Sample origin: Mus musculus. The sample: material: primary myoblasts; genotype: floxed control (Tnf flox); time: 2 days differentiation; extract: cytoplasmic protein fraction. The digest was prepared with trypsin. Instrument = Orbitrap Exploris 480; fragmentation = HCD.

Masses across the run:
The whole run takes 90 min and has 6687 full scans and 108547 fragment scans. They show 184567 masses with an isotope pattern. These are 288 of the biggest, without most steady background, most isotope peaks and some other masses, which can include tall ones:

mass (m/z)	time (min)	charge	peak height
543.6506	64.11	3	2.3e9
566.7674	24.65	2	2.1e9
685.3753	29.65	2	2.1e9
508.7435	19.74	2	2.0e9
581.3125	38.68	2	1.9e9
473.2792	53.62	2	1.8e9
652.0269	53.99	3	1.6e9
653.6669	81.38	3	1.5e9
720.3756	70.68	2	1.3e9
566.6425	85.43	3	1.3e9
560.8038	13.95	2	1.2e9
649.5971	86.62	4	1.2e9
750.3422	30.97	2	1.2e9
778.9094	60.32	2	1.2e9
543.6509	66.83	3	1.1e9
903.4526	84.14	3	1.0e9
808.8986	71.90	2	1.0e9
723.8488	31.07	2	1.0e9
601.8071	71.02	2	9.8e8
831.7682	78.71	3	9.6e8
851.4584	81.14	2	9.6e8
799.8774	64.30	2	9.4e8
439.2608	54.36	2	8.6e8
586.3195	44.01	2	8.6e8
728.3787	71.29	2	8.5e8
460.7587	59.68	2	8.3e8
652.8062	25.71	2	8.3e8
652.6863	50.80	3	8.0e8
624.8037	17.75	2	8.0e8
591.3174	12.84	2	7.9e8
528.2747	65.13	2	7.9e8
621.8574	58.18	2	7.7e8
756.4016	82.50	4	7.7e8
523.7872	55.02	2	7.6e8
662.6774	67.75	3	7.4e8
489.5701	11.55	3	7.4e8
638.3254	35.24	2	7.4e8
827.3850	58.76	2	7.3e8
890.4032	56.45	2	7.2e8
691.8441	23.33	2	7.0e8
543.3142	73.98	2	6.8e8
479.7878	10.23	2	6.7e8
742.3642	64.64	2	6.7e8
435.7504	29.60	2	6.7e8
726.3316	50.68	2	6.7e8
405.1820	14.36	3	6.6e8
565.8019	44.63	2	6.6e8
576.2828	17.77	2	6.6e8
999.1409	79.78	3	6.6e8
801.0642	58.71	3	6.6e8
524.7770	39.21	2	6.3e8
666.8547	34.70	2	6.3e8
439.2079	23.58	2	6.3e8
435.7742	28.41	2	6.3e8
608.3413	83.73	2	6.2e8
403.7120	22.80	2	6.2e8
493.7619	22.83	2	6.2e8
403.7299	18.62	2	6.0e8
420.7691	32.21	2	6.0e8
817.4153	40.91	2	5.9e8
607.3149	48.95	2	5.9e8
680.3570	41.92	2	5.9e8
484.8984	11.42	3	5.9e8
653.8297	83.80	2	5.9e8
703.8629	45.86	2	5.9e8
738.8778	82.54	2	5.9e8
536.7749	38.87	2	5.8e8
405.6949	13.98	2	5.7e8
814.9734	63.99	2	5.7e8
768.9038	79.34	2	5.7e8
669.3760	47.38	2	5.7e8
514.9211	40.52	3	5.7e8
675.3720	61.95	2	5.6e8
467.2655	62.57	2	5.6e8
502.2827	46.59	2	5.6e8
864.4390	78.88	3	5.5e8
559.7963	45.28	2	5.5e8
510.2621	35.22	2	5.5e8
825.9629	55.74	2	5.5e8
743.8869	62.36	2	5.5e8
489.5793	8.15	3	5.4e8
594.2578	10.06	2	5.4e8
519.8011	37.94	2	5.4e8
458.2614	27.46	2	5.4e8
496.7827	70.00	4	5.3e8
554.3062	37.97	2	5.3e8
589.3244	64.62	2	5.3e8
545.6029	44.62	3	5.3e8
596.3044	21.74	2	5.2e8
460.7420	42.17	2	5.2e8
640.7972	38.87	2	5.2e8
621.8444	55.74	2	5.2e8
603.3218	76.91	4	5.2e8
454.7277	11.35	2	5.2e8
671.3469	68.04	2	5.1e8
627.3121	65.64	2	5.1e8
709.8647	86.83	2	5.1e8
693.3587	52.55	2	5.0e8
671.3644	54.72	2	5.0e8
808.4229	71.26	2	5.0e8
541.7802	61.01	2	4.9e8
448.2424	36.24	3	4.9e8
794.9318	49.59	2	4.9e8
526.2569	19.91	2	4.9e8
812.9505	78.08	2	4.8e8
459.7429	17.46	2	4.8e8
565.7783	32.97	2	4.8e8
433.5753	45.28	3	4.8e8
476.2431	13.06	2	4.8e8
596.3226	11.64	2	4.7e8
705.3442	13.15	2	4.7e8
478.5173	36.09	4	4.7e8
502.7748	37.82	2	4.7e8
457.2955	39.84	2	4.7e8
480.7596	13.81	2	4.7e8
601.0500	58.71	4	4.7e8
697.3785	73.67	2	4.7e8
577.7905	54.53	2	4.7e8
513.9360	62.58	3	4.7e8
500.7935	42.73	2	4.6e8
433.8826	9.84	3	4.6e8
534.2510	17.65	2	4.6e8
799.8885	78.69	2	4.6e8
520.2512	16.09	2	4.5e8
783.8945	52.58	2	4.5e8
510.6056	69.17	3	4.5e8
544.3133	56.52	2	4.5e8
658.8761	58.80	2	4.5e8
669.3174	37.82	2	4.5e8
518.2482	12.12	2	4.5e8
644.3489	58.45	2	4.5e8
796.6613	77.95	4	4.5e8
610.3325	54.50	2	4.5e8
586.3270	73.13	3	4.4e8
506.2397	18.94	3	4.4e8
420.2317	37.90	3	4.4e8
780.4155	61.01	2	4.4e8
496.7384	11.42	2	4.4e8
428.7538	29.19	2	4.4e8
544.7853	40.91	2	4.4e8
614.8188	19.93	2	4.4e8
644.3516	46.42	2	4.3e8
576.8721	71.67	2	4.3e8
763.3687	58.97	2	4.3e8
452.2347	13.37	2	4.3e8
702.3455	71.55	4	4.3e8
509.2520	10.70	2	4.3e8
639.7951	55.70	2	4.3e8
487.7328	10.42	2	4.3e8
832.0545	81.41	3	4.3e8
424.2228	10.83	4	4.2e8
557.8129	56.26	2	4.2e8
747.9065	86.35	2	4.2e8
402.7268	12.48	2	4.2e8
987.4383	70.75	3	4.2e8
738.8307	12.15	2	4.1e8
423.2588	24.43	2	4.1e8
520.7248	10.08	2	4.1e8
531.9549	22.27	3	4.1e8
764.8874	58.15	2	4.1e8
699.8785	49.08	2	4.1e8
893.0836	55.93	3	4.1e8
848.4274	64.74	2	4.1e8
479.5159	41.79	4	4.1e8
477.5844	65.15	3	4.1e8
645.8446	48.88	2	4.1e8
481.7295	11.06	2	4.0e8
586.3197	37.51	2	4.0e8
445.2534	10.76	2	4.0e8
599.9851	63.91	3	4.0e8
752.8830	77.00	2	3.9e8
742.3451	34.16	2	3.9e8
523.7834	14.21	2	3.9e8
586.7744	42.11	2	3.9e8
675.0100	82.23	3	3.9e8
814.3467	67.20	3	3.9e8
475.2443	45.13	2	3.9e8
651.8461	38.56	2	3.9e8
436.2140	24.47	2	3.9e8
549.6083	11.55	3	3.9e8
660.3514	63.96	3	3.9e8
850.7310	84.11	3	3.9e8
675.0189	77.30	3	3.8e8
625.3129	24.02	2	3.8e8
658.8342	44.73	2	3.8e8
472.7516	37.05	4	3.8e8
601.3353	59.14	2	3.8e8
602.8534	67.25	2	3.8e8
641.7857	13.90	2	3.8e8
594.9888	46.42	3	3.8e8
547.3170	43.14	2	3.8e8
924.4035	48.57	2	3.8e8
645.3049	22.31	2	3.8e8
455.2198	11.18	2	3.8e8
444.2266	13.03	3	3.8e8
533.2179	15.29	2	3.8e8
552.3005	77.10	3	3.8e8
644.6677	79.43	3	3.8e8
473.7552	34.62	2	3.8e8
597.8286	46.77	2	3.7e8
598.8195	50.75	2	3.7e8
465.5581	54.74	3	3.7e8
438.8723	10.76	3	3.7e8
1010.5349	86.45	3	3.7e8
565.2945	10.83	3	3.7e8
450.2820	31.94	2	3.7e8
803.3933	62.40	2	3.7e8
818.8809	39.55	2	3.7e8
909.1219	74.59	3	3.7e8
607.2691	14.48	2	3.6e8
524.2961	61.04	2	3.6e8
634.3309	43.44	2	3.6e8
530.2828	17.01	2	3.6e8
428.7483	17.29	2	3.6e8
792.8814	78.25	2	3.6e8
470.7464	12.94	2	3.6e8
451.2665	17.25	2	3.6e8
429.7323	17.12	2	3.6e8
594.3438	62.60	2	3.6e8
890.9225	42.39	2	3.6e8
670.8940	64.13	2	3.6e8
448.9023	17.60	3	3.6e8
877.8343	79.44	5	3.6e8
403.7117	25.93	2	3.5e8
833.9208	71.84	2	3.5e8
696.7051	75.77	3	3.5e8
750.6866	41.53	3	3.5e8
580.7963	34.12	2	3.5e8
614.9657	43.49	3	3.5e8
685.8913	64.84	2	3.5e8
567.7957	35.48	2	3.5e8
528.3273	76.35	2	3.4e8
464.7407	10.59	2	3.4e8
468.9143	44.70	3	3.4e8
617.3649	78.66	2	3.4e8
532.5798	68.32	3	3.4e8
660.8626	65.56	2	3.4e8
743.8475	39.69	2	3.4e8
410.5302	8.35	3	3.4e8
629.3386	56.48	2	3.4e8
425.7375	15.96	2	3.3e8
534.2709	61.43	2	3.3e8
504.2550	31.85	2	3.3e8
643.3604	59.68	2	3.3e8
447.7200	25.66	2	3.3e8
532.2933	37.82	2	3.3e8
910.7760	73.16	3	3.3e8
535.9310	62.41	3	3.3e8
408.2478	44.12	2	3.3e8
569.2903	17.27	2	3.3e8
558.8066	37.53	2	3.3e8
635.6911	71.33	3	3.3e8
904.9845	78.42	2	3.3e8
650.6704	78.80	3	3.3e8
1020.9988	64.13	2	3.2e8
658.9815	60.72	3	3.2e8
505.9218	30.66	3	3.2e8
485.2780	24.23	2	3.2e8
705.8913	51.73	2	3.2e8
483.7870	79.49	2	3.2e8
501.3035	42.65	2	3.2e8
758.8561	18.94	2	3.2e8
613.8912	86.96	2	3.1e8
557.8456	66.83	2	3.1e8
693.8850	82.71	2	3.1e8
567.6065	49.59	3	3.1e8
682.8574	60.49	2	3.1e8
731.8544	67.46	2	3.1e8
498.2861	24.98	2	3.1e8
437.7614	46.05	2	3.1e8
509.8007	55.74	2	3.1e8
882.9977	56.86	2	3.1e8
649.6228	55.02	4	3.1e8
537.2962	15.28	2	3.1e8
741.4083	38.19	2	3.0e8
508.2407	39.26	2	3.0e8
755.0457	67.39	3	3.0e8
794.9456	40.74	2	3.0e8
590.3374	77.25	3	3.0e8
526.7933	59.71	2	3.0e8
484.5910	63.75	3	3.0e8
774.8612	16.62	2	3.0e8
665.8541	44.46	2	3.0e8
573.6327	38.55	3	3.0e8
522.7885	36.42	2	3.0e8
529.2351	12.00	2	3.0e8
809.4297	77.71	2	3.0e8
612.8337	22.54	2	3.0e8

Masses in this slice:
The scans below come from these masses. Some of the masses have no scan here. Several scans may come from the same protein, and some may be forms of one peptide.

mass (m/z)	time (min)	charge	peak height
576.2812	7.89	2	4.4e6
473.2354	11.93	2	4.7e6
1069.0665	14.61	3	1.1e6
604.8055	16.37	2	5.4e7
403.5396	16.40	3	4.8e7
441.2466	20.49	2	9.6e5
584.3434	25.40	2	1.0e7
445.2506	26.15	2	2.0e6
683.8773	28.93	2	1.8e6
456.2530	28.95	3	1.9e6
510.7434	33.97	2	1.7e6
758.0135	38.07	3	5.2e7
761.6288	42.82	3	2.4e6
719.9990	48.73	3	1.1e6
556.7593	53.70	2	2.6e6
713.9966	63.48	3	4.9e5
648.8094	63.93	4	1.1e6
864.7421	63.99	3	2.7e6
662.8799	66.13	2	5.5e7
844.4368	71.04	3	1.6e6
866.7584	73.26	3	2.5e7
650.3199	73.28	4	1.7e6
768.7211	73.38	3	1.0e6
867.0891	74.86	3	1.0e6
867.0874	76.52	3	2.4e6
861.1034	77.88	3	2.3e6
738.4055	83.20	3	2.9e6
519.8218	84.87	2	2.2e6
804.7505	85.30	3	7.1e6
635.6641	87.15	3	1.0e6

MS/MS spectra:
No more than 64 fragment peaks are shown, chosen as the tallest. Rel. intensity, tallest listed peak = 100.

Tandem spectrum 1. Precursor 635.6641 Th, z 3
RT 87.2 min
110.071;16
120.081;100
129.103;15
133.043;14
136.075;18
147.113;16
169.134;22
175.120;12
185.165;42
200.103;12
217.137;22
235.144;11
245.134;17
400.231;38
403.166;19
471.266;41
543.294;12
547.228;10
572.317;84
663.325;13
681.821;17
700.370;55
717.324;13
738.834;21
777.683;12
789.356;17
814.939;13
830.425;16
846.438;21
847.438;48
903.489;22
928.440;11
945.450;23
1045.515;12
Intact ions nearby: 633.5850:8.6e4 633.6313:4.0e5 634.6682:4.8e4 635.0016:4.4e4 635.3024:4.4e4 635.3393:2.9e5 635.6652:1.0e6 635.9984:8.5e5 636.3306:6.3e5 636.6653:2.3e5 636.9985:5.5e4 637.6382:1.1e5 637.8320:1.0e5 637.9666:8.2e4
Assignments: 175.120: y1 +R | 400.231: y3 +PQ | 471.266: y4 +A | 572.317: y5 +T | 700.370: y6 +Q | 847.438: y7 +F | 245.134: b2 +LM | 543.294: b5 +AQV | 945.450: b8 +LC[Carbamidomethyl]E | 830.425: y7-NH3 | 928.440: b8-NH3 | 217.137: a2 | 200.103: int AQ | 403.166: int LC[Carbamidomethyl]E | 120.081: Imm-F | 133.043: Imm-C(cam)
Peptide call: LMAQVLC[Carbamidomethyl]ELFQTAPQR - almost certain
From: Dual E2 ubiquitin-conjugating enzyme/E3 ubiquitin-protein ligase BIRC6 (Birc6, O88738)

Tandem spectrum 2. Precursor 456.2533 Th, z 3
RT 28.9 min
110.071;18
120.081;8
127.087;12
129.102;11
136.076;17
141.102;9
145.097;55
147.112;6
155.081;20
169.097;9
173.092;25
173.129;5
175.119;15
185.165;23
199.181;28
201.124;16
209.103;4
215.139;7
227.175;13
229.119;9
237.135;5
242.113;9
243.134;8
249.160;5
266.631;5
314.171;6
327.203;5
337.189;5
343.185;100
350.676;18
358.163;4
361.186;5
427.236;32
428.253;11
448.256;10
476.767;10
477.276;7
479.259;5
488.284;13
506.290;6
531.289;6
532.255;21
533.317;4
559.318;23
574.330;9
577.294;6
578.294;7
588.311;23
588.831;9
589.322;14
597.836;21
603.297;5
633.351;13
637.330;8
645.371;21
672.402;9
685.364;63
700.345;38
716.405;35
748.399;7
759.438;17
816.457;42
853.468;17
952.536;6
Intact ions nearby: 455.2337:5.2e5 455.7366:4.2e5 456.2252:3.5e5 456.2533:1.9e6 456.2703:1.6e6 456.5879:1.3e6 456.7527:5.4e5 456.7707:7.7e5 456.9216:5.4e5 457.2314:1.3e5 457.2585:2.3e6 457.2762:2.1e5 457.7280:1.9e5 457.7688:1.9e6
Assignments: 175.119: y1 +R | 574.330: y5 | 645.371: y6 +A | 716.405: y7 +A | 853.468: y8 +H | 427.236: y8++ | 952.536: y9 +V | 476.767: y9++ | 533.317: y10++ +I | 597.836: y11++ +E | 633.351: y12++ +A | 173.092: b2 +TA | 588.831: y11-H2O++ | 589.322: y11-NH3++ | 155.081: b2-H2O | 588.311: b12-NH3++ | 145.097: a2 | 314.171: int AEI | 479.259: int EIVH | 110.071: Imm-H
Peptide call: TAEIVHAATANLR - almost certain
From: Dual E2 ubiquitin-conjugating enzyme/E3 ubiquitin-protein ligase BIRC6 (Birc6, O88738)

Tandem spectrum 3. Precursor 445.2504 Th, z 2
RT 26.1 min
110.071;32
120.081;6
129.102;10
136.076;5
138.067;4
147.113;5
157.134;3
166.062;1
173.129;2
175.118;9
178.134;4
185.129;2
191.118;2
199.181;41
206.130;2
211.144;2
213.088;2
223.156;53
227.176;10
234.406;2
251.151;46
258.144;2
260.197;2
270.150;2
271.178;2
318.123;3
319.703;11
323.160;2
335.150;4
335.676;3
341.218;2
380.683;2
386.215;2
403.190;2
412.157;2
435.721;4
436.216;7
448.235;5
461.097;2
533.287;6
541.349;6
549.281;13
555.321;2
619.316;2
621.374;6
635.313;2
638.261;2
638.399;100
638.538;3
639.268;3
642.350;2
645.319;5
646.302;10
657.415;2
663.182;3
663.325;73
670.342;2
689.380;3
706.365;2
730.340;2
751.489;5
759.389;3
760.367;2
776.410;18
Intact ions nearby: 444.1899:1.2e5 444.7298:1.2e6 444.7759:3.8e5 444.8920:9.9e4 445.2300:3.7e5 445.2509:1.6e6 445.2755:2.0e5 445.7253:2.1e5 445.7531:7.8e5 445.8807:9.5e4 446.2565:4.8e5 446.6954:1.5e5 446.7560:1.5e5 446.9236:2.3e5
Assignments: 175.118: y1 +R | 335.150: y2 +C[Carbamidomethyl] | 448.235: y3 +L | 549.281: y4 +T | 663.325: y5 +N | 776.410: y6 +L | 227.176: b2 +LL | 341.218: b3 +N | 318.123: y2-NH3 | 645.319: y5-H2O | 646.302: y5-NH3 | 323.160: y5-H2O++ | 759.389: y6-NH3 | 199.181: a2
Peptide call: LLNTLC[Carbamidomethyl]R - almost certain
From: Dual E2 ubiquitin-conjugating enzyme/E3 ubiquitin-protein ligase BIRC6 (Birc6, O88738) (or a close relative)

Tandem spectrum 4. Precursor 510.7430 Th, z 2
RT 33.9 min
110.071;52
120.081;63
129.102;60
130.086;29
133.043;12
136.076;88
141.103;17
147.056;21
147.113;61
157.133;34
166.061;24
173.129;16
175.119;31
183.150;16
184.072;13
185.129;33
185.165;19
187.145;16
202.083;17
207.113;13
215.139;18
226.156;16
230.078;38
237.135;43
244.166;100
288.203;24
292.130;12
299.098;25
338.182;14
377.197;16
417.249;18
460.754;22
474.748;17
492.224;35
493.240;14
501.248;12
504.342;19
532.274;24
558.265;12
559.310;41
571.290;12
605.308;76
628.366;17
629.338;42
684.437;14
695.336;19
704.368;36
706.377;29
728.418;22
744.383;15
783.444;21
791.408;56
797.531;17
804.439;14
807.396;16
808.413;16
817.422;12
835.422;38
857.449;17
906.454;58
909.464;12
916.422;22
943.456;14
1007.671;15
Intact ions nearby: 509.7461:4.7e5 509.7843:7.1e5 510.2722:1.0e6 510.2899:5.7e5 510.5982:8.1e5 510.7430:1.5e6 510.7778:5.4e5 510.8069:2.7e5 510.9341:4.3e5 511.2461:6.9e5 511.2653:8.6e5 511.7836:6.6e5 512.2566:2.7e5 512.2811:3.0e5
Assignments: 175.119: y1 +R | 377.197: y3 +MA | 492.224: y4 +D | 605.308: y5 +L | 791.408: y7 +SV | 230.078: b2 +ND | 299.098: b3-H2O | 202.083: a2
Peptide call: NDSVLDMAR - almost certain
From: Dual E2 ubiquitin-conjugating enzyme/E3 ubiquitin-protein ligase BIRC6 (Birc6, O88738)

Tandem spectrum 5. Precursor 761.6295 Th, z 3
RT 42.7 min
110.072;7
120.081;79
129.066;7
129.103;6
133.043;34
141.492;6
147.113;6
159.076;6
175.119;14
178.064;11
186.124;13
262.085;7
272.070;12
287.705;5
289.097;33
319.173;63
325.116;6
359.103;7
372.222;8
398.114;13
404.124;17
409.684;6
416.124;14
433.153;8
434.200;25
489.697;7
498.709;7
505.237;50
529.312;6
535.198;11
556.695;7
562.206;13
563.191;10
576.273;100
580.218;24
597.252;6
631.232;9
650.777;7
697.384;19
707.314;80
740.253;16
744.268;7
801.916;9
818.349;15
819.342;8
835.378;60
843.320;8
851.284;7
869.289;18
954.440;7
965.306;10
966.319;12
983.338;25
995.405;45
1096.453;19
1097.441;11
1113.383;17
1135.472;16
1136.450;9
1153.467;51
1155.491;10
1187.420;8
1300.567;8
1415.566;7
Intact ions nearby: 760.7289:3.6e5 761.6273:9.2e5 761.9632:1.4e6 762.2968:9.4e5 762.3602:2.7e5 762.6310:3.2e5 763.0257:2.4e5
Assignments: 175.119: y1 +R | 319.173: y3 +GS | 434.200: y4 +D | 505.237: y5 +A | 576.273: y6 +A | 707.314: y7 +M | 835.378: y8 +Q | 995.405: y9 +C[Carbamidomethyl] | 1096.453: y10 +T | 1153.467: y11 +G | 650.777: y12++ +F | 289.097: b2 +QC[Carbamidomethyl] | 433.153: b4 +SG | 580.218: b5 +F | 740.253: b6 +C[Carbamidomethyl] | 869.289: b7 +E | 983.338: b8 +N | 1187.420: b10 +FG | 818.349: y8-NH3 | 489.697: y9-NH3++ | 1135.472: y11-H2O | 1136.450: y11-NH3 | 843.320: y15-H2O++ | 272.070: b2-NH3 | 359.103: b3-NH3 | 416.124: b4-NH3 | 562.206: b5-H2O | 563.191: b5-NH3 | 851.284: b7-H2O | 966.319: b8-NH3 | 1113.383: b9-NH3 | 159.076: int GT | 262.085: int TC[Carbamidomethyl] | 404.124: int C[Carbamidomethyl]EN | 120.081: Imm-F | 133.043: Imm-C(cam)
Peptide call: QC[Carbamidomethyl]SGFC[Carbamidomethyl]ENFGTC[Carbamidomethyl]QMAADGSR - almost certain
From: Prolow-density lipoprotein receptor-related protein 1 (Lrp1, Q91ZX7)

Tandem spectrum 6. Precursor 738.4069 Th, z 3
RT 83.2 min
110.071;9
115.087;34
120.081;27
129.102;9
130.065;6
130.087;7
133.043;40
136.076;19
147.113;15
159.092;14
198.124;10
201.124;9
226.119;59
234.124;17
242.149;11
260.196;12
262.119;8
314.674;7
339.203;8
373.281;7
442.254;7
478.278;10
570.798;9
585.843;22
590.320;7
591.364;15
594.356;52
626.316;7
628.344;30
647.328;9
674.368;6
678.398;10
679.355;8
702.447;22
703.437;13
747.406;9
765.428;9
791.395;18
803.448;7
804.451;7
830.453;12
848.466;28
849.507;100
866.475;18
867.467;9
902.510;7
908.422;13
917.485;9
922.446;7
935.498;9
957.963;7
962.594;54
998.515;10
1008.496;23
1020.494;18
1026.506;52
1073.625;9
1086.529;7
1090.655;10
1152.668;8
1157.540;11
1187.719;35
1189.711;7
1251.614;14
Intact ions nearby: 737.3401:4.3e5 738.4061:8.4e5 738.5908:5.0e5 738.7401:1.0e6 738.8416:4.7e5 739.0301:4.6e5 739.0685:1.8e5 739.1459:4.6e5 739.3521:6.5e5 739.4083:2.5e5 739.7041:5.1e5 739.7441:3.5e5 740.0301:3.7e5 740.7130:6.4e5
Assignments: 147.113: y1 +K | 260.196: y2 +L | 373.281: y3 +L | 702.447: y6 +SEL | 849.507: y7 +F | 962.594: y8 +I | 1090.655: y9 +Q | 1187.719: y10 +P | 594.356: y10++ | 674.368: y11++ +C[Carbamidomethyl] | 242.149: b2 +LQ | 478.278: b4 +VH | 591.364: b5 +L | 678.398: b6 +S | 765.428: b7 +S | 866.475: b8 +T | 1026.506: b9 +C[Carbamidomethyl] | 1251.614: b11 +PQ | 626.316: b11++ | 129.102: y1-H2O | 130.087: y1-NH3 | 1073.625: y9-NH3 | 585.843: y10-NH3++ | 747.406: b7-H2O | 848.466: b8-H2O | 1008.496: b9-H2O | 791.395: b14-NH3++ | 998.515: a9 | 198.124: int PQ-CO | 201.124: int LS | 226.119: int PQ | 339.203: int PQI | 110.071: Imm-H | 120.081: Imm-F | 133.043: Imm-C(cam)
Peptide call: LQVHLSSTC[Carbamidomethyl]PQIFSELLLK - almost certain
From: Dual E2 ubiquitin-conjugating enzyme/E3 ubiquitin-protein ligase BIRC6 (Birc6, O88738)

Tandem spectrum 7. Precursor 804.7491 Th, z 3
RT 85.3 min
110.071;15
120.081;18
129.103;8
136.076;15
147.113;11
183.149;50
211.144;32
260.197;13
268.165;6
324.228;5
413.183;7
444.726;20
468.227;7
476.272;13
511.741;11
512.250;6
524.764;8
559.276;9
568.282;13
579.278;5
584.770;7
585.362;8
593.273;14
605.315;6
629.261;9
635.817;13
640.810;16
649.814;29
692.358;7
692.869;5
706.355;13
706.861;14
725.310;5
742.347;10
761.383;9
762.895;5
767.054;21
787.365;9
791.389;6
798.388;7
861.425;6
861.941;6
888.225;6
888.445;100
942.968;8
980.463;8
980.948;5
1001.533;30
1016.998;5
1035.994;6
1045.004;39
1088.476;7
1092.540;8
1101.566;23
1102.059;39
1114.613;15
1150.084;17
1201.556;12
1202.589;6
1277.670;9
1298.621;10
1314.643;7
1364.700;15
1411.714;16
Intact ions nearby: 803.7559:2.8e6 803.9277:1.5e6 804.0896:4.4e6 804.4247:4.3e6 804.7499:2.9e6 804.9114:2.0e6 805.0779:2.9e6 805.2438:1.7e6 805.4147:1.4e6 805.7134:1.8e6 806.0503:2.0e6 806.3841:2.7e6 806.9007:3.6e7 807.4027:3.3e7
Assignments: 147.113: y1 +K | 260.197: y2 +L | 476.272: y4 +SE | 605.315: y5 +E | 791.389: y6 +W | 888.445: y7 +P | 444.726: y7++ | 1001.533: y8 +L | 1114.613: y9 +I | 1277.670: y10 +Y | 1364.700: y11 +S | 861.425: y14++ +YGH | 942.968: y15++ +Y | 1045.004: y17++ +GF | 1150.084: y19++ +PL | 767.054: y19+++ | 211.144: b2 +IP | 324.228: b3 +L | 524.764: b9++ | 568.282: b10++ +S | 1298.621: b11 +Y | 649.814: b11++ | 1411.714: b12 +I | 706.355: b12++ | 762.895: b13++ +L | 129.103: y1-H2O | 1035.994: y17-H2O++ | 1092.540: y18-H2O++ | 559.276: b10-H2O++ | 640.810: b11-H2O++ | 183.149: a2 | 268.165: int PLG | 413.183: int PWE | 629.261: int PWESE | 110.071: Imm-H | 120.081: Imm-F | 136.076: Imm-Y | 706.861: b12++ isotope
Peptide call: IPLGFYYGHSYILPWESELK - almost certain
From: Dual E2 ubiquitin-conjugating enzyme/E3 ubiquitin-protein ligase BIRC6 (Birc6, O88738)

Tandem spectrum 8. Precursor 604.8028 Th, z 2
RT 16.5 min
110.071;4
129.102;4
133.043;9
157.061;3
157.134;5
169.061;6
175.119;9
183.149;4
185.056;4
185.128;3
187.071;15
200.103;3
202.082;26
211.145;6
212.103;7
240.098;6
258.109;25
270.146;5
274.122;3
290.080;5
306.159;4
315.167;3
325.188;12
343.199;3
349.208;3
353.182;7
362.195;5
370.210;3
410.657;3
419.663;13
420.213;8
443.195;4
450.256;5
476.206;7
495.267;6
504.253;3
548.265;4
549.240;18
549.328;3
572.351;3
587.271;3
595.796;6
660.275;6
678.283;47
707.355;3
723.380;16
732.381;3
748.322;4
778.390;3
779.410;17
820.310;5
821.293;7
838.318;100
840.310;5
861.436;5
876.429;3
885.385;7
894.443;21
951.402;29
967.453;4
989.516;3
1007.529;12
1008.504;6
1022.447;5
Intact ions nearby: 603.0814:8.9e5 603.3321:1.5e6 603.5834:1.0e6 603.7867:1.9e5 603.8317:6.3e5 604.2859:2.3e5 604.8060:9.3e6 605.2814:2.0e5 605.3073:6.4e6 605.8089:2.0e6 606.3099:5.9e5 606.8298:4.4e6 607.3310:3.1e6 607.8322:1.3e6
Assignments: 349.208: y3 +TTK | 450.256: y4 +T | 549.328: y5 +V | 779.410: y7 +TE | 894.443: y8 +D | 1007.529: y9 +L | 202.082: b2 +SN | 315.167: b3 +L | 660.275: b6 +DTE | 129.102: y1-H2O | 876.429: y8-H2O | 989.516: y9-H2O | 495.267: y9-H2O++ | 185.056: b2-NH3 | 595.796: precursor-H2O++
Peptide call: SNLDTEVTTTK - almost certain
From: Dual E2 ubiquitin-conjugating enzyme/E3 ubiquitin-protein ligase BIRC6 (Birc6, O88738)
Likely co-fragmented peptide: EGALC[Carbamidomethyl]EENMR (2+), giving 175.119: y1 | 187.071: b2 | 258.109: b3 | 306.159: y2 | 678.283: y5 | 838.318: y6 | 951.402: y7

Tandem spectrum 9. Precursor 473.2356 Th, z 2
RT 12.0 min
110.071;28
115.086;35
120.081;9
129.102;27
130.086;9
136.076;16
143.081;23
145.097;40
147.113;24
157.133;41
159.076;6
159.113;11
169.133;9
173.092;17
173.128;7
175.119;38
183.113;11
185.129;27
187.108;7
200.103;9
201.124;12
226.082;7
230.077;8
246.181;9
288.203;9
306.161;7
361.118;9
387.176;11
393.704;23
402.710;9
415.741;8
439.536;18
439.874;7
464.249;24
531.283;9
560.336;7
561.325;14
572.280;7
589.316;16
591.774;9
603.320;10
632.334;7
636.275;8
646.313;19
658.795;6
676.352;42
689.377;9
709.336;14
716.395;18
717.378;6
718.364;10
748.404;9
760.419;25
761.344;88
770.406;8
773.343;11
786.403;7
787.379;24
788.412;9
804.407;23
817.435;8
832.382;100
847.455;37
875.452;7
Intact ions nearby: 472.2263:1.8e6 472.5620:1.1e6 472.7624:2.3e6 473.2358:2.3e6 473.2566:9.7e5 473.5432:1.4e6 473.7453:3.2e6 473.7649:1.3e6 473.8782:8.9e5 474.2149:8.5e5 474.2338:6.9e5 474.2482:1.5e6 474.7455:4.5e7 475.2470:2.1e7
Assignments: 175.119: y1 +R | 288.203: y2 +I | 646.313: y5 +DNE | 761.344: y6 +D | 832.382: y7 +A | 185.129: b2 +IA | 157.133: a2
Peptide call: IADDNEIR - almost certain
From: Prolow-density lipoprotein receptor-related protein 1 (Lrp1, Q91ZX7)

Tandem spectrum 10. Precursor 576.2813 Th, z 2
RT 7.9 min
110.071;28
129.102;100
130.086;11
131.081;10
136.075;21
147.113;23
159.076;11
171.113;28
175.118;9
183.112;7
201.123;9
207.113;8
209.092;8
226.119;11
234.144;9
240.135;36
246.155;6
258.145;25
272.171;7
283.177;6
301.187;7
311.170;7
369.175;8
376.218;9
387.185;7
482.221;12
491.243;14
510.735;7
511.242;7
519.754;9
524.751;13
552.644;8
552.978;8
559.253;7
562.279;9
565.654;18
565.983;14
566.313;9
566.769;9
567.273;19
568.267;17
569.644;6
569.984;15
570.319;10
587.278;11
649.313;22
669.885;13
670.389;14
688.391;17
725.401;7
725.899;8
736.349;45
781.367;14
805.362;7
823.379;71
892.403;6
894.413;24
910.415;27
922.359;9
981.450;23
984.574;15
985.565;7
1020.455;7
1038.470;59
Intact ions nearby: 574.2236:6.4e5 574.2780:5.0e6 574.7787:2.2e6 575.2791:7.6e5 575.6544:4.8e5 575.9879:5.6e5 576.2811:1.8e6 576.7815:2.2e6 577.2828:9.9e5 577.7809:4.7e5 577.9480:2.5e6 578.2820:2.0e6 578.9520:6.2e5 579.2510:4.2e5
Assignments: 147.113: y1 +K | 234.144: y2 +S | 376.218: y4 +AA | 491.243: y5 +D | 562.279: y6 +A | 649.313: y7 +S | 736.349: y8 +S | 823.379: y9 +S | 894.413: y10 +A | 981.450: y11 +S | 1038.470: y12 +G | 171.113: b2 +IG | 258.145: b3 +S | 129.102: y1-H2O | 130.086: y1-NH3 | 805.362: y9-H2O | 482.221: y11-H2O++ | 1020.455: y12-H2O | 510.735: y12-H2O++ | 240.135: b3-H2O | 311.170: b4-H2O | 567.273: precursor-H2O++ | 131.081: int SA-CO | 159.076: int SA
Peptide call: IGSASSSADAASK - almost certain
From: Dual E2 ubiquitin-conjugating enzyme/E3 ubiquitin-protein ligase BIRC6 (Birc6, O88738)

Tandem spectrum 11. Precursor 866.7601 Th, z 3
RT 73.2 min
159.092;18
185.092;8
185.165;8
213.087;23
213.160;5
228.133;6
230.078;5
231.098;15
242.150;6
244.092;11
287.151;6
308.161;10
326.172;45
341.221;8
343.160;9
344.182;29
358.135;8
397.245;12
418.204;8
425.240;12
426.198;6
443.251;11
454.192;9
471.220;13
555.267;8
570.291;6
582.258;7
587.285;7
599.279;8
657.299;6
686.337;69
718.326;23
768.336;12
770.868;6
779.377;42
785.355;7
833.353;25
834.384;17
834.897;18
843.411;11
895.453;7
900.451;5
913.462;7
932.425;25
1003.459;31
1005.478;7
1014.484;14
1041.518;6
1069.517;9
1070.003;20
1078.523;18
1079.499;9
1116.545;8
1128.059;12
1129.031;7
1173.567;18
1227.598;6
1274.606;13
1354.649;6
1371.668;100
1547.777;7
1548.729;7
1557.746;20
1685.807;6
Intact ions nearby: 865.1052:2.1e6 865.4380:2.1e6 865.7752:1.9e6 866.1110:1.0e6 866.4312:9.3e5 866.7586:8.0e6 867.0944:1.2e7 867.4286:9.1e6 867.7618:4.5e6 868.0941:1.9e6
Assignments: 418.204: y3 +NER | 555.267: y4 +H | 718.326: y5 +Y | 833.353: y6 +D | 932.425: y7 +V | 1003.459: y8 +A | 1116.545: y9 +L | 1173.567: y10 +G | 587.285: y10++ | 1274.606: y11 +T | 1371.668: y12 +P | 1557.746: y13 +W | 779.377: y13++ | 1685.807: y14 +Q | 843.411: y14++ | 1014.484: y17++ +DNI | 1078.523: y18++ +Q | 1128.059: y19++ +V | 231.098: b2 +ET | 344.182: b3 +L | 443.251: b4 +V | 686.337: b6 +QD | 913.462: b8 +NI | 1041.518: b9 +Q | 1227.598: b10 +W | 1354.649: y12-NH3 | 770.868: y13-NH3++ | 834.897: y14-NH3++ | 1005.478: y17-H2O++ | 1069.517: y18-H2O++ | 1070.003: y18-NH3++ | 213.087: b2-H2O | 326.172: b3-H2O | 425.240: b4-H2O | 895.453: b8-H2O | 185.165: int LV-CO | 213.160: int LV | 228.133: int VQ | 230.078: int DN | 242.150: int IQ | 244.092: int QD | 341.221: int LVQ | 343.160: int VQD | 358.135: int QDN | 471.220: int QDNI | 159.092: Imm-W
Peptide call: ETLVQDNIQWPTGLAVDYHNER - almost certain
From: Prolow-density lipoprotein receptor-related protein 1 (Lrp1, Q91ZX7)

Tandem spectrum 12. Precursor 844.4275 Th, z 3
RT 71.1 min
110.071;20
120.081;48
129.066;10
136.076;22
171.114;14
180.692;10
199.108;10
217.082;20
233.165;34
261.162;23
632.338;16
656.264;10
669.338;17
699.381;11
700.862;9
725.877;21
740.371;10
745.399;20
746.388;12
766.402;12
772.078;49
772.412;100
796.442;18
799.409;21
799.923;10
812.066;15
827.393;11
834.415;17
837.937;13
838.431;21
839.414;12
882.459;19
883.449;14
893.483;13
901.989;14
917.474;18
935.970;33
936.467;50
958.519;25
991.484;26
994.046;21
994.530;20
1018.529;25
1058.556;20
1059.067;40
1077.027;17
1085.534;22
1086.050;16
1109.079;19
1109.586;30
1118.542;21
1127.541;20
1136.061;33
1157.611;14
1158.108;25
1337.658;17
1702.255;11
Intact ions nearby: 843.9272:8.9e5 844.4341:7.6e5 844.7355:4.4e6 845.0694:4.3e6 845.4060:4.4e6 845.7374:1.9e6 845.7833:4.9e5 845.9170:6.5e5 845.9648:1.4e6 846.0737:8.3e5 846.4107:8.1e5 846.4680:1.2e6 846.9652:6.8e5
Assignments: 745.399: y6 | 882.459: y7 +H | 1109.586: y9 +NL | 1337.658: y11 +NN | 669.338: y11++ | 725.877: y12++ +I | 799.409: y13++ +F | 935.970: y15++ +WS | 1085.534: y18++ +GNQ | 1136.061: y19++ +T | 261.162: b2 +FL | 834.415: y14-NH3++ | 991.484: y16-NH3++ | 1077.027: y18-NH3++ | 1127.541: y19-NH3++ | 233.165: a2 | 838.431: precursor-H2O+++ | 110.071: Imm-H | 120.081: Imm-F | 936.467: y15++ isotope
Peptide call: FLTGNQWSFINNNLHTQNLNR - highly likely
From: Dual E2 ubiquitin-conjugating enzyme/E3 ubiquitin-protein ligase BIRC6 (Birc6, O88738)

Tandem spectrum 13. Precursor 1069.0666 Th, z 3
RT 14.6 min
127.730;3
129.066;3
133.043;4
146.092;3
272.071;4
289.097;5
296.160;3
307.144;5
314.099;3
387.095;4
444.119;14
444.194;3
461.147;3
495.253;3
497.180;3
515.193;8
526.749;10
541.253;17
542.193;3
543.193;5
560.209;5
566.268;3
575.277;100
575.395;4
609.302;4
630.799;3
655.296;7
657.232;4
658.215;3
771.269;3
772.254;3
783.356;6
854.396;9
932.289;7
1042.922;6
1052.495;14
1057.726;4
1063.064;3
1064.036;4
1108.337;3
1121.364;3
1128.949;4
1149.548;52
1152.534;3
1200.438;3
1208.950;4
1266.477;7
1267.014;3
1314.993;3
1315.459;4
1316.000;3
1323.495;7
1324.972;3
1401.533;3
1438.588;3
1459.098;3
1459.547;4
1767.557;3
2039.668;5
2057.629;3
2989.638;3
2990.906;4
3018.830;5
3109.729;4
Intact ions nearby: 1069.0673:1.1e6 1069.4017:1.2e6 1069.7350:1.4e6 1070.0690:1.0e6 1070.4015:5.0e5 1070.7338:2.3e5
Assignments: 307.144: y2 +C[Carbamidomethyl]K | 444.194: y3 +H | 541.253: y4 +P | 655.296: y5 +N | 783.356: y6 +Q | 854.396: y7 +A | 1052.495: y9 +PT | 526.749: y9++ | 1149.548: y10 +P | 575.277: y10++ | 1042.922: y18++ | 1128.949: y20++ +GD | 1208.950: y21++ +C[Carbamidomethyl] | 1323.495: y23++ +DN | 1401.533: y25++ +GV | 289.097: b2 +QC[Carbamidomethyl] | 461.147: b4 +DG | 560.209: b5 +V | 1121.364: b10 | 1767.557: b16 | 566.268: y10-H2O++ | 630.799: y11-H2O++ | 1200.438: y21-NH3++ | 1314.993: y23-NH3++ | 272.071: b2-NH3 | 387.095: b3-NH3 | 444.119: b4-NH3 | 542.193: b5-H2O | 543.193: b5-NH3 | 657.232: b6-H2O | 658.215: b6-NH3 | 771.269: b7-H2O | 772.254: b7-NH3 | 932.289: b8-NH3 | 1063.064: precursor-H2O+++ | 296.160: int PPT | 495.253: int PPTAQ | 609.302: int PPTAQN | 133.043: Imm-C(cam)
Peptide call: QC[Carbamidomethyl]DGVDNC[Carbamidomethyl]GDGTDEEDC[Carbamidomethyl]EPPTAQNPHC[Carbamidomethyl]K - almost certain
From: Prolow-density lipoprotein receptor-related protein 1 (Lrp1, Q91ZX7)

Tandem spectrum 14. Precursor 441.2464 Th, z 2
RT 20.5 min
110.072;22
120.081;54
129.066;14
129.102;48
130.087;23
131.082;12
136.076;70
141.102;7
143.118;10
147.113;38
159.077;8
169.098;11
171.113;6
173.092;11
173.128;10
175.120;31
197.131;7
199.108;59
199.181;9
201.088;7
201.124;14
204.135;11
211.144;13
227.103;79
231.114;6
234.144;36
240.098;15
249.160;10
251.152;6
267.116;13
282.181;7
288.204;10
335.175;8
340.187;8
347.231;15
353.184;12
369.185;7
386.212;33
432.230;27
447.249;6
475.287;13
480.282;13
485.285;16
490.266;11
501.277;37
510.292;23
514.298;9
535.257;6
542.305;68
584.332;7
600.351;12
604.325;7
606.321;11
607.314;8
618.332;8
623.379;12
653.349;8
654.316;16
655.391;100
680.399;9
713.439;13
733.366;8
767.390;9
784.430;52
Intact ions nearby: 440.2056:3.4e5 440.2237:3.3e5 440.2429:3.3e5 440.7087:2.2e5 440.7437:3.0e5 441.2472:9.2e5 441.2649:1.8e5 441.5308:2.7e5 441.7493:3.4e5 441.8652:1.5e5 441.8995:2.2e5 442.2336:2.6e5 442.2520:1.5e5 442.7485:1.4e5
Assignments: 175.120: y1 +R | 386.212: y4 +GPG | 485.285: y5 +V | 542.305: y6 +G | 655.391: y7 +L | 784.430: y8 +E | 227.103: b2 +PE | 340.187: b3 +L | 369.185: y4-NH3 | 199.108: a2
Peptide call: PELGVGPGR - almost certain
From: Dual E2 ubiquitin-conjugating enzyme/E3 ubiquitin-protein ligase BIRC6 (Birc6, O88738)

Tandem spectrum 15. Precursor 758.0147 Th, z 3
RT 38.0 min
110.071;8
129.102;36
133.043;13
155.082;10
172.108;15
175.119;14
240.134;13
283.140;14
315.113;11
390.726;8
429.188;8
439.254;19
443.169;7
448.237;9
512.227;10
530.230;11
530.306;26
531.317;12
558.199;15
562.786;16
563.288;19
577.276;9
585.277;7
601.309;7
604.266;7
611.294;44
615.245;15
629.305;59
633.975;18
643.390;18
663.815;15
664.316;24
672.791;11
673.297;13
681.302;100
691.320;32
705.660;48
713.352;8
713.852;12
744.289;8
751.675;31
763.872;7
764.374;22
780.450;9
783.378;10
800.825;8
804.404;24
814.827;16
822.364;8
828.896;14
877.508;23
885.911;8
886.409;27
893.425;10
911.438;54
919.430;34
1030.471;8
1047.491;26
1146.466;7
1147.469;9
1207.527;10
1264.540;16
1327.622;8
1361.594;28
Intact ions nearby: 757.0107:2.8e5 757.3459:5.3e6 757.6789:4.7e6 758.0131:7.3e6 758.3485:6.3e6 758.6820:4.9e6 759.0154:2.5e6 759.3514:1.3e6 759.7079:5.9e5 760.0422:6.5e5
Assignments: 175.119: y1 +R | 448.237: y3 +C[Carbamidomethyl]L | 577.276: y4 +E | 691.320: y5 +N | 804.404: y6 +I | 919.430: y7 +D | 1047.491: y8 +Q | 1207.527: y9 +C[Carbamidomethyl] | 604.266: y9++ | 1264.540: y10 +G | 1361.594: y11 +P | 681.302: y11++ | 822.364: y14++ +PGQ | 429.188: b4 | 629.305: b6 +TV | 783.378: b8 +PG | 911.438: b9 +Q | 1030.471: y8-NH3 | 672.791: y11-NH3++ | 512.227: b5-H2O | 611.294: b6-H2O | 893.425: b9-H2O | 601.309: a6 | 155.082: int PG | 283.140: int PGQ | 315.113: int PGC[Carbamidomethyl] | 443.169: int QPGC[Carbamidomethyl] | 558.199: int PGC[Carbamidomethyl]QD | 110.071: Imm-H | 133.043: Imm-C(cam) | 673.297: y11-NH3++ isotope
Peptide call: SGFHTVPGQPGC[Carbamidomethyl]QDINEC[Carbamidomethyl]LR - almost certain
From: Prolow-density lipoprotein receptor-related protein 1 (Lrp1, Q91ZX7)

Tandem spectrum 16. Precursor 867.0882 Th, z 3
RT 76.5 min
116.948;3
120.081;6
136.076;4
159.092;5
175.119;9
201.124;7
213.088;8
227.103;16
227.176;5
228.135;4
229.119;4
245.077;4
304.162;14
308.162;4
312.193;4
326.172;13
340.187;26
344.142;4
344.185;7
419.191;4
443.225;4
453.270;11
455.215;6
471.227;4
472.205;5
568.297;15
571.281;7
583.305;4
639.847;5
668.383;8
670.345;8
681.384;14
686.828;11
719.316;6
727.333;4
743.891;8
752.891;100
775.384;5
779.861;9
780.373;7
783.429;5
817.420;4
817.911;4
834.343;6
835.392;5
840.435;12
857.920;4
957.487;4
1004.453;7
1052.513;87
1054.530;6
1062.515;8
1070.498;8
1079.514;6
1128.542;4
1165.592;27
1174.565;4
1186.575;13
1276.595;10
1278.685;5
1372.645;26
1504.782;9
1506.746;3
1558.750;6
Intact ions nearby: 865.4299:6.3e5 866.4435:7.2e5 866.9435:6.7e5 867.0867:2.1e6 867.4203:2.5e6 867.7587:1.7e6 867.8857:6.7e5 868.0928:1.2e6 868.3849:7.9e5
Compared with scan 11, this peptide measures about 0.98 Da heavier. Shared peaks include scan 11's b3. Shifted by that mass: scan 11's y3 to 419.191, y5 to 719.316, y6 to 834.343, y8 to 1004.453, y10 to 1174.565.
Assignments: 175.119: y1 +R | 304.162: y2 +E | 419.191: y3 +N[Deamidated] | 719.316: y5 +YH | 834.343: y6 +D | 1004.453: y8 +AV | 1174.565: y10 +GL | 1372.645: y12 +PT | 686.828: y12++ | 1558.750: y13 +W | 779.861: y13++ | 1128.542: y19++ | 344.185: b3 +ETL | 835.392: y14-NH3++ | 1070.498: y18-NH3++ | 213.088: b2-H2O | 326.172: b3-H2O | 136.076: Imm-Y | 159.092: Imm-W
Peptide call: ETLVQDNIQWPTGLAVDYHN[Deamidated]ER - highly likely
From: Prolow-density lipoprotein receptor-related protein 1 (Lrp1, Q91ZX7)

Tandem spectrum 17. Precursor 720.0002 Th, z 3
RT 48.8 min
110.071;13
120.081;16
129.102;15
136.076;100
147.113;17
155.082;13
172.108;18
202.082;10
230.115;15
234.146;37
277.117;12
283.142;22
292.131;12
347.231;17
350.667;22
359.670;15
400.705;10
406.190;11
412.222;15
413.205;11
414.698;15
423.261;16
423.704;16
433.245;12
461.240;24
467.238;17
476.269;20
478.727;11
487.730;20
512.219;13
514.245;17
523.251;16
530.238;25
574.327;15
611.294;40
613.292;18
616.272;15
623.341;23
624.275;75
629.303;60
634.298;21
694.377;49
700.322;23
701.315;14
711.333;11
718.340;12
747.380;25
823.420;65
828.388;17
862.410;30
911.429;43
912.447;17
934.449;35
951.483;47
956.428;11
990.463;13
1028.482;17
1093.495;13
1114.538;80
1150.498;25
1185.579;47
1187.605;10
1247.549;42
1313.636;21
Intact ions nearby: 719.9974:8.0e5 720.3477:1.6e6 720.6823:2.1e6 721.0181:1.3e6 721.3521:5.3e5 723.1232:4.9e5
Relative to scan 15, this peptide measures about 114.04 Da lighter. The peaks in common include scan 15's b6 and b9. Moved by the same mass, divided by the ion's charge: scan 15's y9 to 1093.495, y10 to 1150.498, y11 to 1247.549, y11++ to 624.275.
Assignments: 634.298: y5 | 747.380: y6 +I | 862.410: y7 +D | 990.463: y8 +Q | 1093.495: y9 +C | 1150.498: y10 +G | 1247.549: y11 +P | 624.275: y11++ | 292.131: b3 +SGF | 530.238: b5 +HT | 629.303: b6 +V | 911.429: b9 +PGQ | 512.219: b5-H2O | 611.294: b6-H2O | 283.142: int PGQ | 110.071: Imm-H | 120.081: Imm-F
Peptide call: SGFHTVPGQPGCQDINECLR - almost certain
From: Prolow-density lipoprotein receptor-related protein 1 (Lrp1, Q91ZX7)

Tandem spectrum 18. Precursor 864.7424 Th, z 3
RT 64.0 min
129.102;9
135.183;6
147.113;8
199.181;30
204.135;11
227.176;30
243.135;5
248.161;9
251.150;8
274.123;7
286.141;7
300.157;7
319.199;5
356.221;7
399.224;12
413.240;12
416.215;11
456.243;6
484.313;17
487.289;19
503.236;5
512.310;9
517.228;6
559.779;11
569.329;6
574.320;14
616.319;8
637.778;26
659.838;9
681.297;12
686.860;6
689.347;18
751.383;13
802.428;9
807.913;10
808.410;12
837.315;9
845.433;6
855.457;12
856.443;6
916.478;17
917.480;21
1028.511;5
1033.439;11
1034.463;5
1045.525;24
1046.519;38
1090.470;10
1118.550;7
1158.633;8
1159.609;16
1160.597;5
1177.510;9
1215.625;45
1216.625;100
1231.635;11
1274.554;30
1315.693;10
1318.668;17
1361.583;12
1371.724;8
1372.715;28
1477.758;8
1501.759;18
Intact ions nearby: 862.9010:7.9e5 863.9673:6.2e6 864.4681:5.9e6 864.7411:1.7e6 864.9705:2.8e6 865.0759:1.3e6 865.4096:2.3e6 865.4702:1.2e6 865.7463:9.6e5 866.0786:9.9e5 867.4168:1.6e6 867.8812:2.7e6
Assignments: 147.113: y1 +K | 204.135: y2 +G | 416.215: y4 +PN[Deamidated] | 837.315: y7 +C[Carbamidomethyl]TC[Carbamidomethyl] | 1033.439: y9 +PV | 517.228: y9++ | 1090.470: y10 +G | 1177.510: y11 +S | 1274.554: y12 +P | 637.778: y12++ | 1361.583: y13 +S | 681.297: y13++ | 129.102: b2++ +KK | 845.433: b6 | 503.236: b7++ +C[Carbamidomethyl] | 1118.550: b8 +L | 559.779: b8++ | 1231.635: b9 +L | 616.319: b9++ | 1318.668: b10 +S | 659.838: b10++ | 399.224: b3-H2O
Peptide call: KKC[Carbamidomethyl]EWLC[Carbamidomethyl]LLSPSGPVC[Carbamidomethyl]TC[Carbamidomethyl]PN[Deamidated]GK - highly likely
From: Prolow-density lipoprotein receptor-related protein 1 (Lrp1, Q91ZX7)

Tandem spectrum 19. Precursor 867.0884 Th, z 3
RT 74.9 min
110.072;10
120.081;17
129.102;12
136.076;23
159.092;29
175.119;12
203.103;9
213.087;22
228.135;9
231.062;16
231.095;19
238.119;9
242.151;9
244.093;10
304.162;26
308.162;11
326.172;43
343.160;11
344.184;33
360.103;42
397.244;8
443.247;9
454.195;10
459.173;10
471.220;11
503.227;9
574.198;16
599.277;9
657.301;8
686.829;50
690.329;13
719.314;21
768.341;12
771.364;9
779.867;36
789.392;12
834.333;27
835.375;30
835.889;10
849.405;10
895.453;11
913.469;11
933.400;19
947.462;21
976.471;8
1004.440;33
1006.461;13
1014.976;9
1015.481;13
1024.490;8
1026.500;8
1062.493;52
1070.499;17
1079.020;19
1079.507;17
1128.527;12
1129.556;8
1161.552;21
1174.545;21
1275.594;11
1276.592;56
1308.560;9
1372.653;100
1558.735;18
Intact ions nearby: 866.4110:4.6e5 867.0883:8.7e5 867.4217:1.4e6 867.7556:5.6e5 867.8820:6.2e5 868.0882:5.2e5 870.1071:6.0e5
The same precursor as scan 16, but 2 min earlier. The peaks in common include that scan's y6, y8, y10, y12, y12++, y13, y13++ and y19++.
Assignments: 175.119: y1 +R | 304.162: y2 +E | 719.314: y5 +YHN[Deamidated] | 834.333: y6 +D | 933.400: y7 +V | 1004.440: y8 +A | 1174.545: y10 +GL | 1275.594: y11 +T | 1372.653: y12 +P | 686.829: y12++ | 1558.735: y13 +W | 779.867: y13++ | 1014.976: y17++ | 1079.020: y18++ +Q | 1128.527: y19++ +V | 231.095: b2 +ET | 344.184: b3 +L | 443.247: b4 +V | 913.469: b8 | 771.364: y13-NH3++ | 835.375: y14-NH3++ | 1006.461: y17-NH3++ | 1070.499: y18-NH3++ | 213.087: b2-H2O | 326.172: b3-H2O | 895.453: b8-H2O | 1024.490: b9-NH3 | 203.103: a2 | 228.135: int VQ | 242.151: int IQ | 244.093: int QD | 343.160: int VQD | 471.220: int QDNI | 110.072: Imm-H | 136.076: Imm-Y | 159.092: Imm-W | 1015.481: y17++ isotope
Peptide call: ETLVQDNIQWPTGLAVDYHN[Deamidated]ER - almost certain
From: Prolow-density lipoprotein receptor-related protein 1 (Lrp1, Q91ZX7)

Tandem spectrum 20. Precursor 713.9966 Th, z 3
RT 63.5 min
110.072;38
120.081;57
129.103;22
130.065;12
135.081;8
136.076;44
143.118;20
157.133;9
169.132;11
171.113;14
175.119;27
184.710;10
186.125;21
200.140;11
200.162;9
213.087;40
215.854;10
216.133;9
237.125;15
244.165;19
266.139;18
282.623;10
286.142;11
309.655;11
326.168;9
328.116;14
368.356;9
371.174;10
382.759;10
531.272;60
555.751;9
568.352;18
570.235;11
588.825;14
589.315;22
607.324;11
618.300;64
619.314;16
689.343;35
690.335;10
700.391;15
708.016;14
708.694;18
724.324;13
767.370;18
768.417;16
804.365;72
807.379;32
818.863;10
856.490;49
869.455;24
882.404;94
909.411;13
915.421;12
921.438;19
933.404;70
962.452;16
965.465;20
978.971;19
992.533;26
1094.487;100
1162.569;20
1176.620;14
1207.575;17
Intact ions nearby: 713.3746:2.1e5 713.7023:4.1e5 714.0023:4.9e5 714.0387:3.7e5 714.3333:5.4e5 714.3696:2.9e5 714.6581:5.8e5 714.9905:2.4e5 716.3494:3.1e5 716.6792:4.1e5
Assignments: 175.119: y1 +R | 531.272: y4 +PVC[Carbamidomethyl] | 266.139: y4++ | 618.300: y5 +S | 309.655: y5++ | 689.343: y6 +A | 804.365: y7 +D | 933.404: y8 +E | 371.174: b3 +LPC[Carbamidomethyl] | 767.370: b7 | 882.404: b8 +D | 1094.487: b10 +PD | 1207.575: b11 +I | 286.142: int GLD | 328.116: int DPD
Peptide call: LPC[Carbamidomethyl]PEGLDPDIEDASPVC[Carbamidomethyl]R - almost certain
From: Dual E2 ubiquitin-conjugating enzyme/E3 ubiquitin-protein ligase BIRC6 (Birc6, O88738)

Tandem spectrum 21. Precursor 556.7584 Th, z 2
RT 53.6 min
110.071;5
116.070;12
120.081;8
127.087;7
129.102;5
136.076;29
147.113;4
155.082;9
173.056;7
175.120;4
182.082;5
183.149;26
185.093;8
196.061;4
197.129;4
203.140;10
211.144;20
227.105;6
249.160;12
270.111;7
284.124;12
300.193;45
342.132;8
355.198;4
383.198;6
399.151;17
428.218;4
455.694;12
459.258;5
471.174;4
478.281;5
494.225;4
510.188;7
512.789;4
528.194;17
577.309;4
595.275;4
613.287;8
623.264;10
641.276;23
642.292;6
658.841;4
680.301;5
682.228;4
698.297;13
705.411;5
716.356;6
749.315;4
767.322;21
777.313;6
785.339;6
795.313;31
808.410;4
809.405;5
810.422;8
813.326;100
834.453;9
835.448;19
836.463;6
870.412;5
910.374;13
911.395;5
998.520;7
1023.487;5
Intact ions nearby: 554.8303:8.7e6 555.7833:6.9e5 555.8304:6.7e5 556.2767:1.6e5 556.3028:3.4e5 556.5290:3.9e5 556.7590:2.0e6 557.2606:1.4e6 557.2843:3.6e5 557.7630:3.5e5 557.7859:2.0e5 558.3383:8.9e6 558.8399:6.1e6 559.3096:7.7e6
Assignments: 203.140: y2 +LA | 300.193: y3 +P | 155.082: b2 +GP | 284.124: b3 +E | 399.151: b4 +D | 528.194: b5 +E | 641.276: b6 +I | 698.297: b7 +G | 813.326: b8 +D | 910.374: b9 +P | 510.188: b5-H2O | 623.264: b6-H2O | 795.313: b8-H2O | 127.087: a2 | 613.287: a6 | 173.056: int GD | 183.149: int PL-CO | 211.144: int PL | 227.105: int PE | 270.111: int GDP | 342.132: int PED | 471.174: int PEDE
Peptide call: GPEDEIGDPLA - almost certain
From: Prolow-density lipoprotein receptor-related protein 1 (Lrp1, Q91ZX7)

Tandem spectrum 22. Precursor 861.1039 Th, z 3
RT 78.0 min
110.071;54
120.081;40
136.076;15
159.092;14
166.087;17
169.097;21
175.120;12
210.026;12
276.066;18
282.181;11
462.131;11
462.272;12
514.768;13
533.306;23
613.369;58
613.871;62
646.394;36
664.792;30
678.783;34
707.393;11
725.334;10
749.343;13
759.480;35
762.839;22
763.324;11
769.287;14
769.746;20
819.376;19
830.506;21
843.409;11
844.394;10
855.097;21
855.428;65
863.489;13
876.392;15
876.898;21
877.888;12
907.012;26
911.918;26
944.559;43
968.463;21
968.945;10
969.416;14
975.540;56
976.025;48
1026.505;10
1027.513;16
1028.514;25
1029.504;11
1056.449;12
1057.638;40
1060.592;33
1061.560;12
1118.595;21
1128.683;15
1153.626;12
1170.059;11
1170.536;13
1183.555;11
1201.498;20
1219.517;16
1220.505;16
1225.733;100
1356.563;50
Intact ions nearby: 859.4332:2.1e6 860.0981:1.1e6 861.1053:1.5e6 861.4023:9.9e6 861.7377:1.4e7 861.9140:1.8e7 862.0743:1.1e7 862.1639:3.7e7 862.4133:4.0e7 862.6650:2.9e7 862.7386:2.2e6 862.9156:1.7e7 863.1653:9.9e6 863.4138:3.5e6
Assignments: 175.120: y1 +R | 462.272: y4 +VTS | 533.306: y5 +A | 646.394: y6 +L | 759.480: y7 +I | 830.506: y8 +A | 944.559: y9 +N | 1057.638: y10 +L | 1128.683: y11 +A | 1225.733: y12 +P | 613.369: y12++ | 863.489: y16++ | 907.012: y17++ +S | 975.540: y18++ +H | 1060.592: y20++ +GL | 1153.626: y22++ +AD | 276.066: b2 +C[Carbamidomethyl]D | 462.131: b4 +AD | 769.287: b7 +GLH | 969.416: b9 +SL | 1056.449: b10 +S | 1219.517: b11 +Y | 1356.563: b12 +H | 678.783: b12++ | 762.839: b14++ +PA | 819.376: b15++ +L | 876.392: b16++ +N | 911.918: b17++ +A | 968.463: b18++ +I | 1201.498: b11-H2O | 855.097: precursor-H2O+++ | 855.428: precursor-NH3+++ | 169.097: int PA | 282.181: int PAL | 110.071: Imm-H | 136.076: Imm-Y | 613.871: y12++ isotope | 876.898: b16++ isotope
Peptide call: C[Carbamidomethyl]DADGLHSLSYHPALNAILAVTSR - almost certain
From: Dual E2 ubiquitin-conjugating enzyme/E3 ubiquitin-protein ligase BIRC6 (Birc6, O88738)

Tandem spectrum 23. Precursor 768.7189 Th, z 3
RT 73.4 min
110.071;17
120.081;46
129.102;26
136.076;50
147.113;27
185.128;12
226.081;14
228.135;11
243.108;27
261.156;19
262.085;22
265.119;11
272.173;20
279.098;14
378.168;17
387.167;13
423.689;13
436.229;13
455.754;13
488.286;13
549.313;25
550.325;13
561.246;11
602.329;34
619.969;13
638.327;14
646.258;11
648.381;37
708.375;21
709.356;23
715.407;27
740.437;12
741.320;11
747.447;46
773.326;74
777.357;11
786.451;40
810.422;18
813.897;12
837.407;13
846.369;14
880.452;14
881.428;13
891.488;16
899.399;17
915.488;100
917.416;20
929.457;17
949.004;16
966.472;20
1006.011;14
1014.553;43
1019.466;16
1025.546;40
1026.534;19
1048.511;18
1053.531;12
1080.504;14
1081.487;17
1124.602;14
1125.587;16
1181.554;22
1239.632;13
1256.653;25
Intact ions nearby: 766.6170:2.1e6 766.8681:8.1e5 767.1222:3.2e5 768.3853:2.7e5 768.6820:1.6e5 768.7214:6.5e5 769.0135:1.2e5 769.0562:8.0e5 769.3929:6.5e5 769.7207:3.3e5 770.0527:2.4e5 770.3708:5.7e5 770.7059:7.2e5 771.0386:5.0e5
Assignments: 147.113: y1 +K | 261.156: y2 +N | 488.286: y4 +NL | 602.329: y5 +N | 715.407: y6 +L | 786.451: y7 +A | 915.488: y8 +E | 1014.553: y9 +V | 1256.653: y11 +NQ | 262.085: b2 +TC[Carbamidomethyl] | 777.357: b7 | 1048.511: b10 +SAI | 129.102: y1-H2O | 1124.602: y10-H2O | 1125.587: y10-NH3 | 1239.632: y11-NH3 | 646.258: b6-H2O | 846.369: b8-H2O | 917.416: b9-H2O
Peptide call: TC[Carbamidomethyl]SVESLSAINQVEALNNLNK - highly likely
From: Dual E2 ubiquitin-conjugating enzyme/E3 ubiquitin-protein ligase BIRC6 (Birc6, O88738)
Likely co-fragmented peptide: GAHGIIVVYDVTDQESFNNVK (3+), giving 436.229: b5 | 549.313: b6 | 648.381: b7 | 747.447: b8 | 837.407: y7 | 1025.546: b10 | 1080.504: y9

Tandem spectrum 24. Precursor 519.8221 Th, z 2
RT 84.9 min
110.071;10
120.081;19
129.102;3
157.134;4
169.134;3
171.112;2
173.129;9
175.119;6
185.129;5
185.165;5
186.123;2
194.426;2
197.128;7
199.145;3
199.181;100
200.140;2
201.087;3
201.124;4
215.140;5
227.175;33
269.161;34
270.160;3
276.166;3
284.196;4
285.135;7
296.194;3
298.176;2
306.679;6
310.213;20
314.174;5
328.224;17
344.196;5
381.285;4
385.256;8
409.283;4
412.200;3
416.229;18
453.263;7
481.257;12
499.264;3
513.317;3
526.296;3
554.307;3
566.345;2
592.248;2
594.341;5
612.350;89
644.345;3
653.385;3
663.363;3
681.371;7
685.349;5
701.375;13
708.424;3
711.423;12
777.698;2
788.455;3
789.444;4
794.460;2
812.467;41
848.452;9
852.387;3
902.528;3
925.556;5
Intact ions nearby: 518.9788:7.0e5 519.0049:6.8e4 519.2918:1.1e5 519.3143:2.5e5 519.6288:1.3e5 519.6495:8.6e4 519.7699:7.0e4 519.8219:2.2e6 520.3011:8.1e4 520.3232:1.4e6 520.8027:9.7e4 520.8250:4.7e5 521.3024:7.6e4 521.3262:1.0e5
Assignments: 269.161: y2 +HL | 416.229: y3 +F | 612.350: y5 +PV | 306.679: y5++ | 711.423: y6 +V | 812.467: y7 +T | 925.556: y8 +I | 227.175: b2 +II | 328.224: b3 +T | 794.460: y7-H2O | 310.213: b3-H2O | 409.283: b4-H2O | 199.181: a2 | 169.134: int VP-CO | 173.129: int TV-CO | 197.128: int VP | 201.124: int TV | 215.140: int IT | 285.135: int FH | 298.176: int TVP | 344.196: int PVF | 481.257: int PVFH | 110.071: Imm-H | 120.081: Imm-F
Peptide call: IITVPVFHL - almost certain
From: Dual E2 ubiquitin-conjugating enzyme/E3 ubiquitin-protein ligase BIRC6 (Birc6, O88738)

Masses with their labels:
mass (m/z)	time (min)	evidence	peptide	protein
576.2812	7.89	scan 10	IGSASSSADAASK	Birc6
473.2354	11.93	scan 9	IADDNEIR	Lrp1
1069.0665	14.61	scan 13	QC[Carbamidomethyl]DGVDNC[Carbamidomethyl]GDGTDEEDC[Carbamidomethyl]EPPTAQNPHC[Carbamidomethyl]K	Lrp1
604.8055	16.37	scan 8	SNLDTEVTTTK	Birc6
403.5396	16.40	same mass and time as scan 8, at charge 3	SNLDTEVTTTK	Birc6
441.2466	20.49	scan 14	PELGVGPGR	Birc6
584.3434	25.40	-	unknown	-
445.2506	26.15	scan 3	LLNTLC[Carbamidomethyl]R	Birc6 (or a close relative)
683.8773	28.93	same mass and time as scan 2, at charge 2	TAEIVHAATANLR	Birc6
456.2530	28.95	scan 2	TAEIVHAATANLR	Birc6
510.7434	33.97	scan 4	NDSVLDMAR	Birc6
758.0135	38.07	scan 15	SGFHTVPGQPGC[Carbamidomethyl]QDINEC[Carbamidomethyl]LR	Lrp1
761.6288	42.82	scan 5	QC[Carbamidomethyl]SGFC[Carbamidomethyl]ENFGTC[Carbamidomethyl]QMAADGSR	Lrp1
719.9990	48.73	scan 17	SGFHTVPGQPGCQDINECLR	Lrp1
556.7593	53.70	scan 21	GPEDEIGDPLA	Lrp1
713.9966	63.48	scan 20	LPC[Carbamidomethyl]PEGLDPDIEDASPVC[Carbamidomethyl]R	Birc6
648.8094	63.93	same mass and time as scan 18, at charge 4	KKC[Carbamidomethyl]EWLC[Carbamidomethyl]LLSPSGPVC[Carbamidomethyl]TC[Carbamidomethyl]PN[Deamidated]GK	Lrp1
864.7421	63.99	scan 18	KKC[Carbamidomethyl]EWLC[Carbamidomethyl]LLSPSGPVC[Carbamidomethyl]TC[Carbamidomethyl]PN[Deamidated]GK	Lrp1
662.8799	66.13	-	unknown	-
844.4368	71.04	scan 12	FLTGNQWSFINNNLHTQNLNR	Birc6
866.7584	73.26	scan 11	ETLVQDNIQWPTGLAVDYHNER	Lrp1
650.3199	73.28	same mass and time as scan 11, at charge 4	ETLVQDNIQWPTGLAVDYHNER	Lrp1
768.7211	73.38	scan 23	TC[Carbamidomethyl]SVESLSAINQVEALNNLNK	Birc6
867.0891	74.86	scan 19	ETLVQDNIQWPTGLAVDYHN[Deamidated]ER	Lrp1
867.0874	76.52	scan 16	ETLVQDNIQWPTGLAVDYHN[Deamidated]ER	Lrp1
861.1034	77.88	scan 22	C[Carbamidomethyl]DADGLHSLSYHPALNAILAVTSR	Birc6
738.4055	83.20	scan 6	LQVHLSSTC[Carbamidomethyl]PQIFSELLLK	Birc6
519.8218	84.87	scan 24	IITVPVFHL	Birc6
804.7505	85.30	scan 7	IPLGFYYGHSYILPWESELK	Birc6
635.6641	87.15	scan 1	LMAQVLC[Carbamidomethyl]ELFQTAPQR	Birc6

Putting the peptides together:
- Scans 1, 2, 3, 4, 6, 7, 8, 10, 12, 14, 20, 22, 23 and 24: 14 peptides of Dual E2 ubiquitin-conjugating enzyme/E3 ubiquitin-protein ligase BIRC6 (Birc6, O88738). These scans cover residues 68-91, 271-279, 754-774, 1336-1342, 1887-1906, 2218-2238, 2324-2334, 2819-2837, 3803-3818, 3970-3991, 4403-4411, 4509-4521 and 4836-4854 of its 4882 residues. 1 of the peptides could also come from a close relative.
- Scans 5, 9, 11, 13, 15, 16, 17, 18, 19 and 21: 7 peptides of Prolow-density lipoprotein receptor-related protein 1 (Lrp1, Q91ZX7). These scans cover residues 3716-3743, 3812-3831, 3873-3880, 4038-4059, 4155-4176, 4308-4327 and 4535-4545 of its 4545 residues.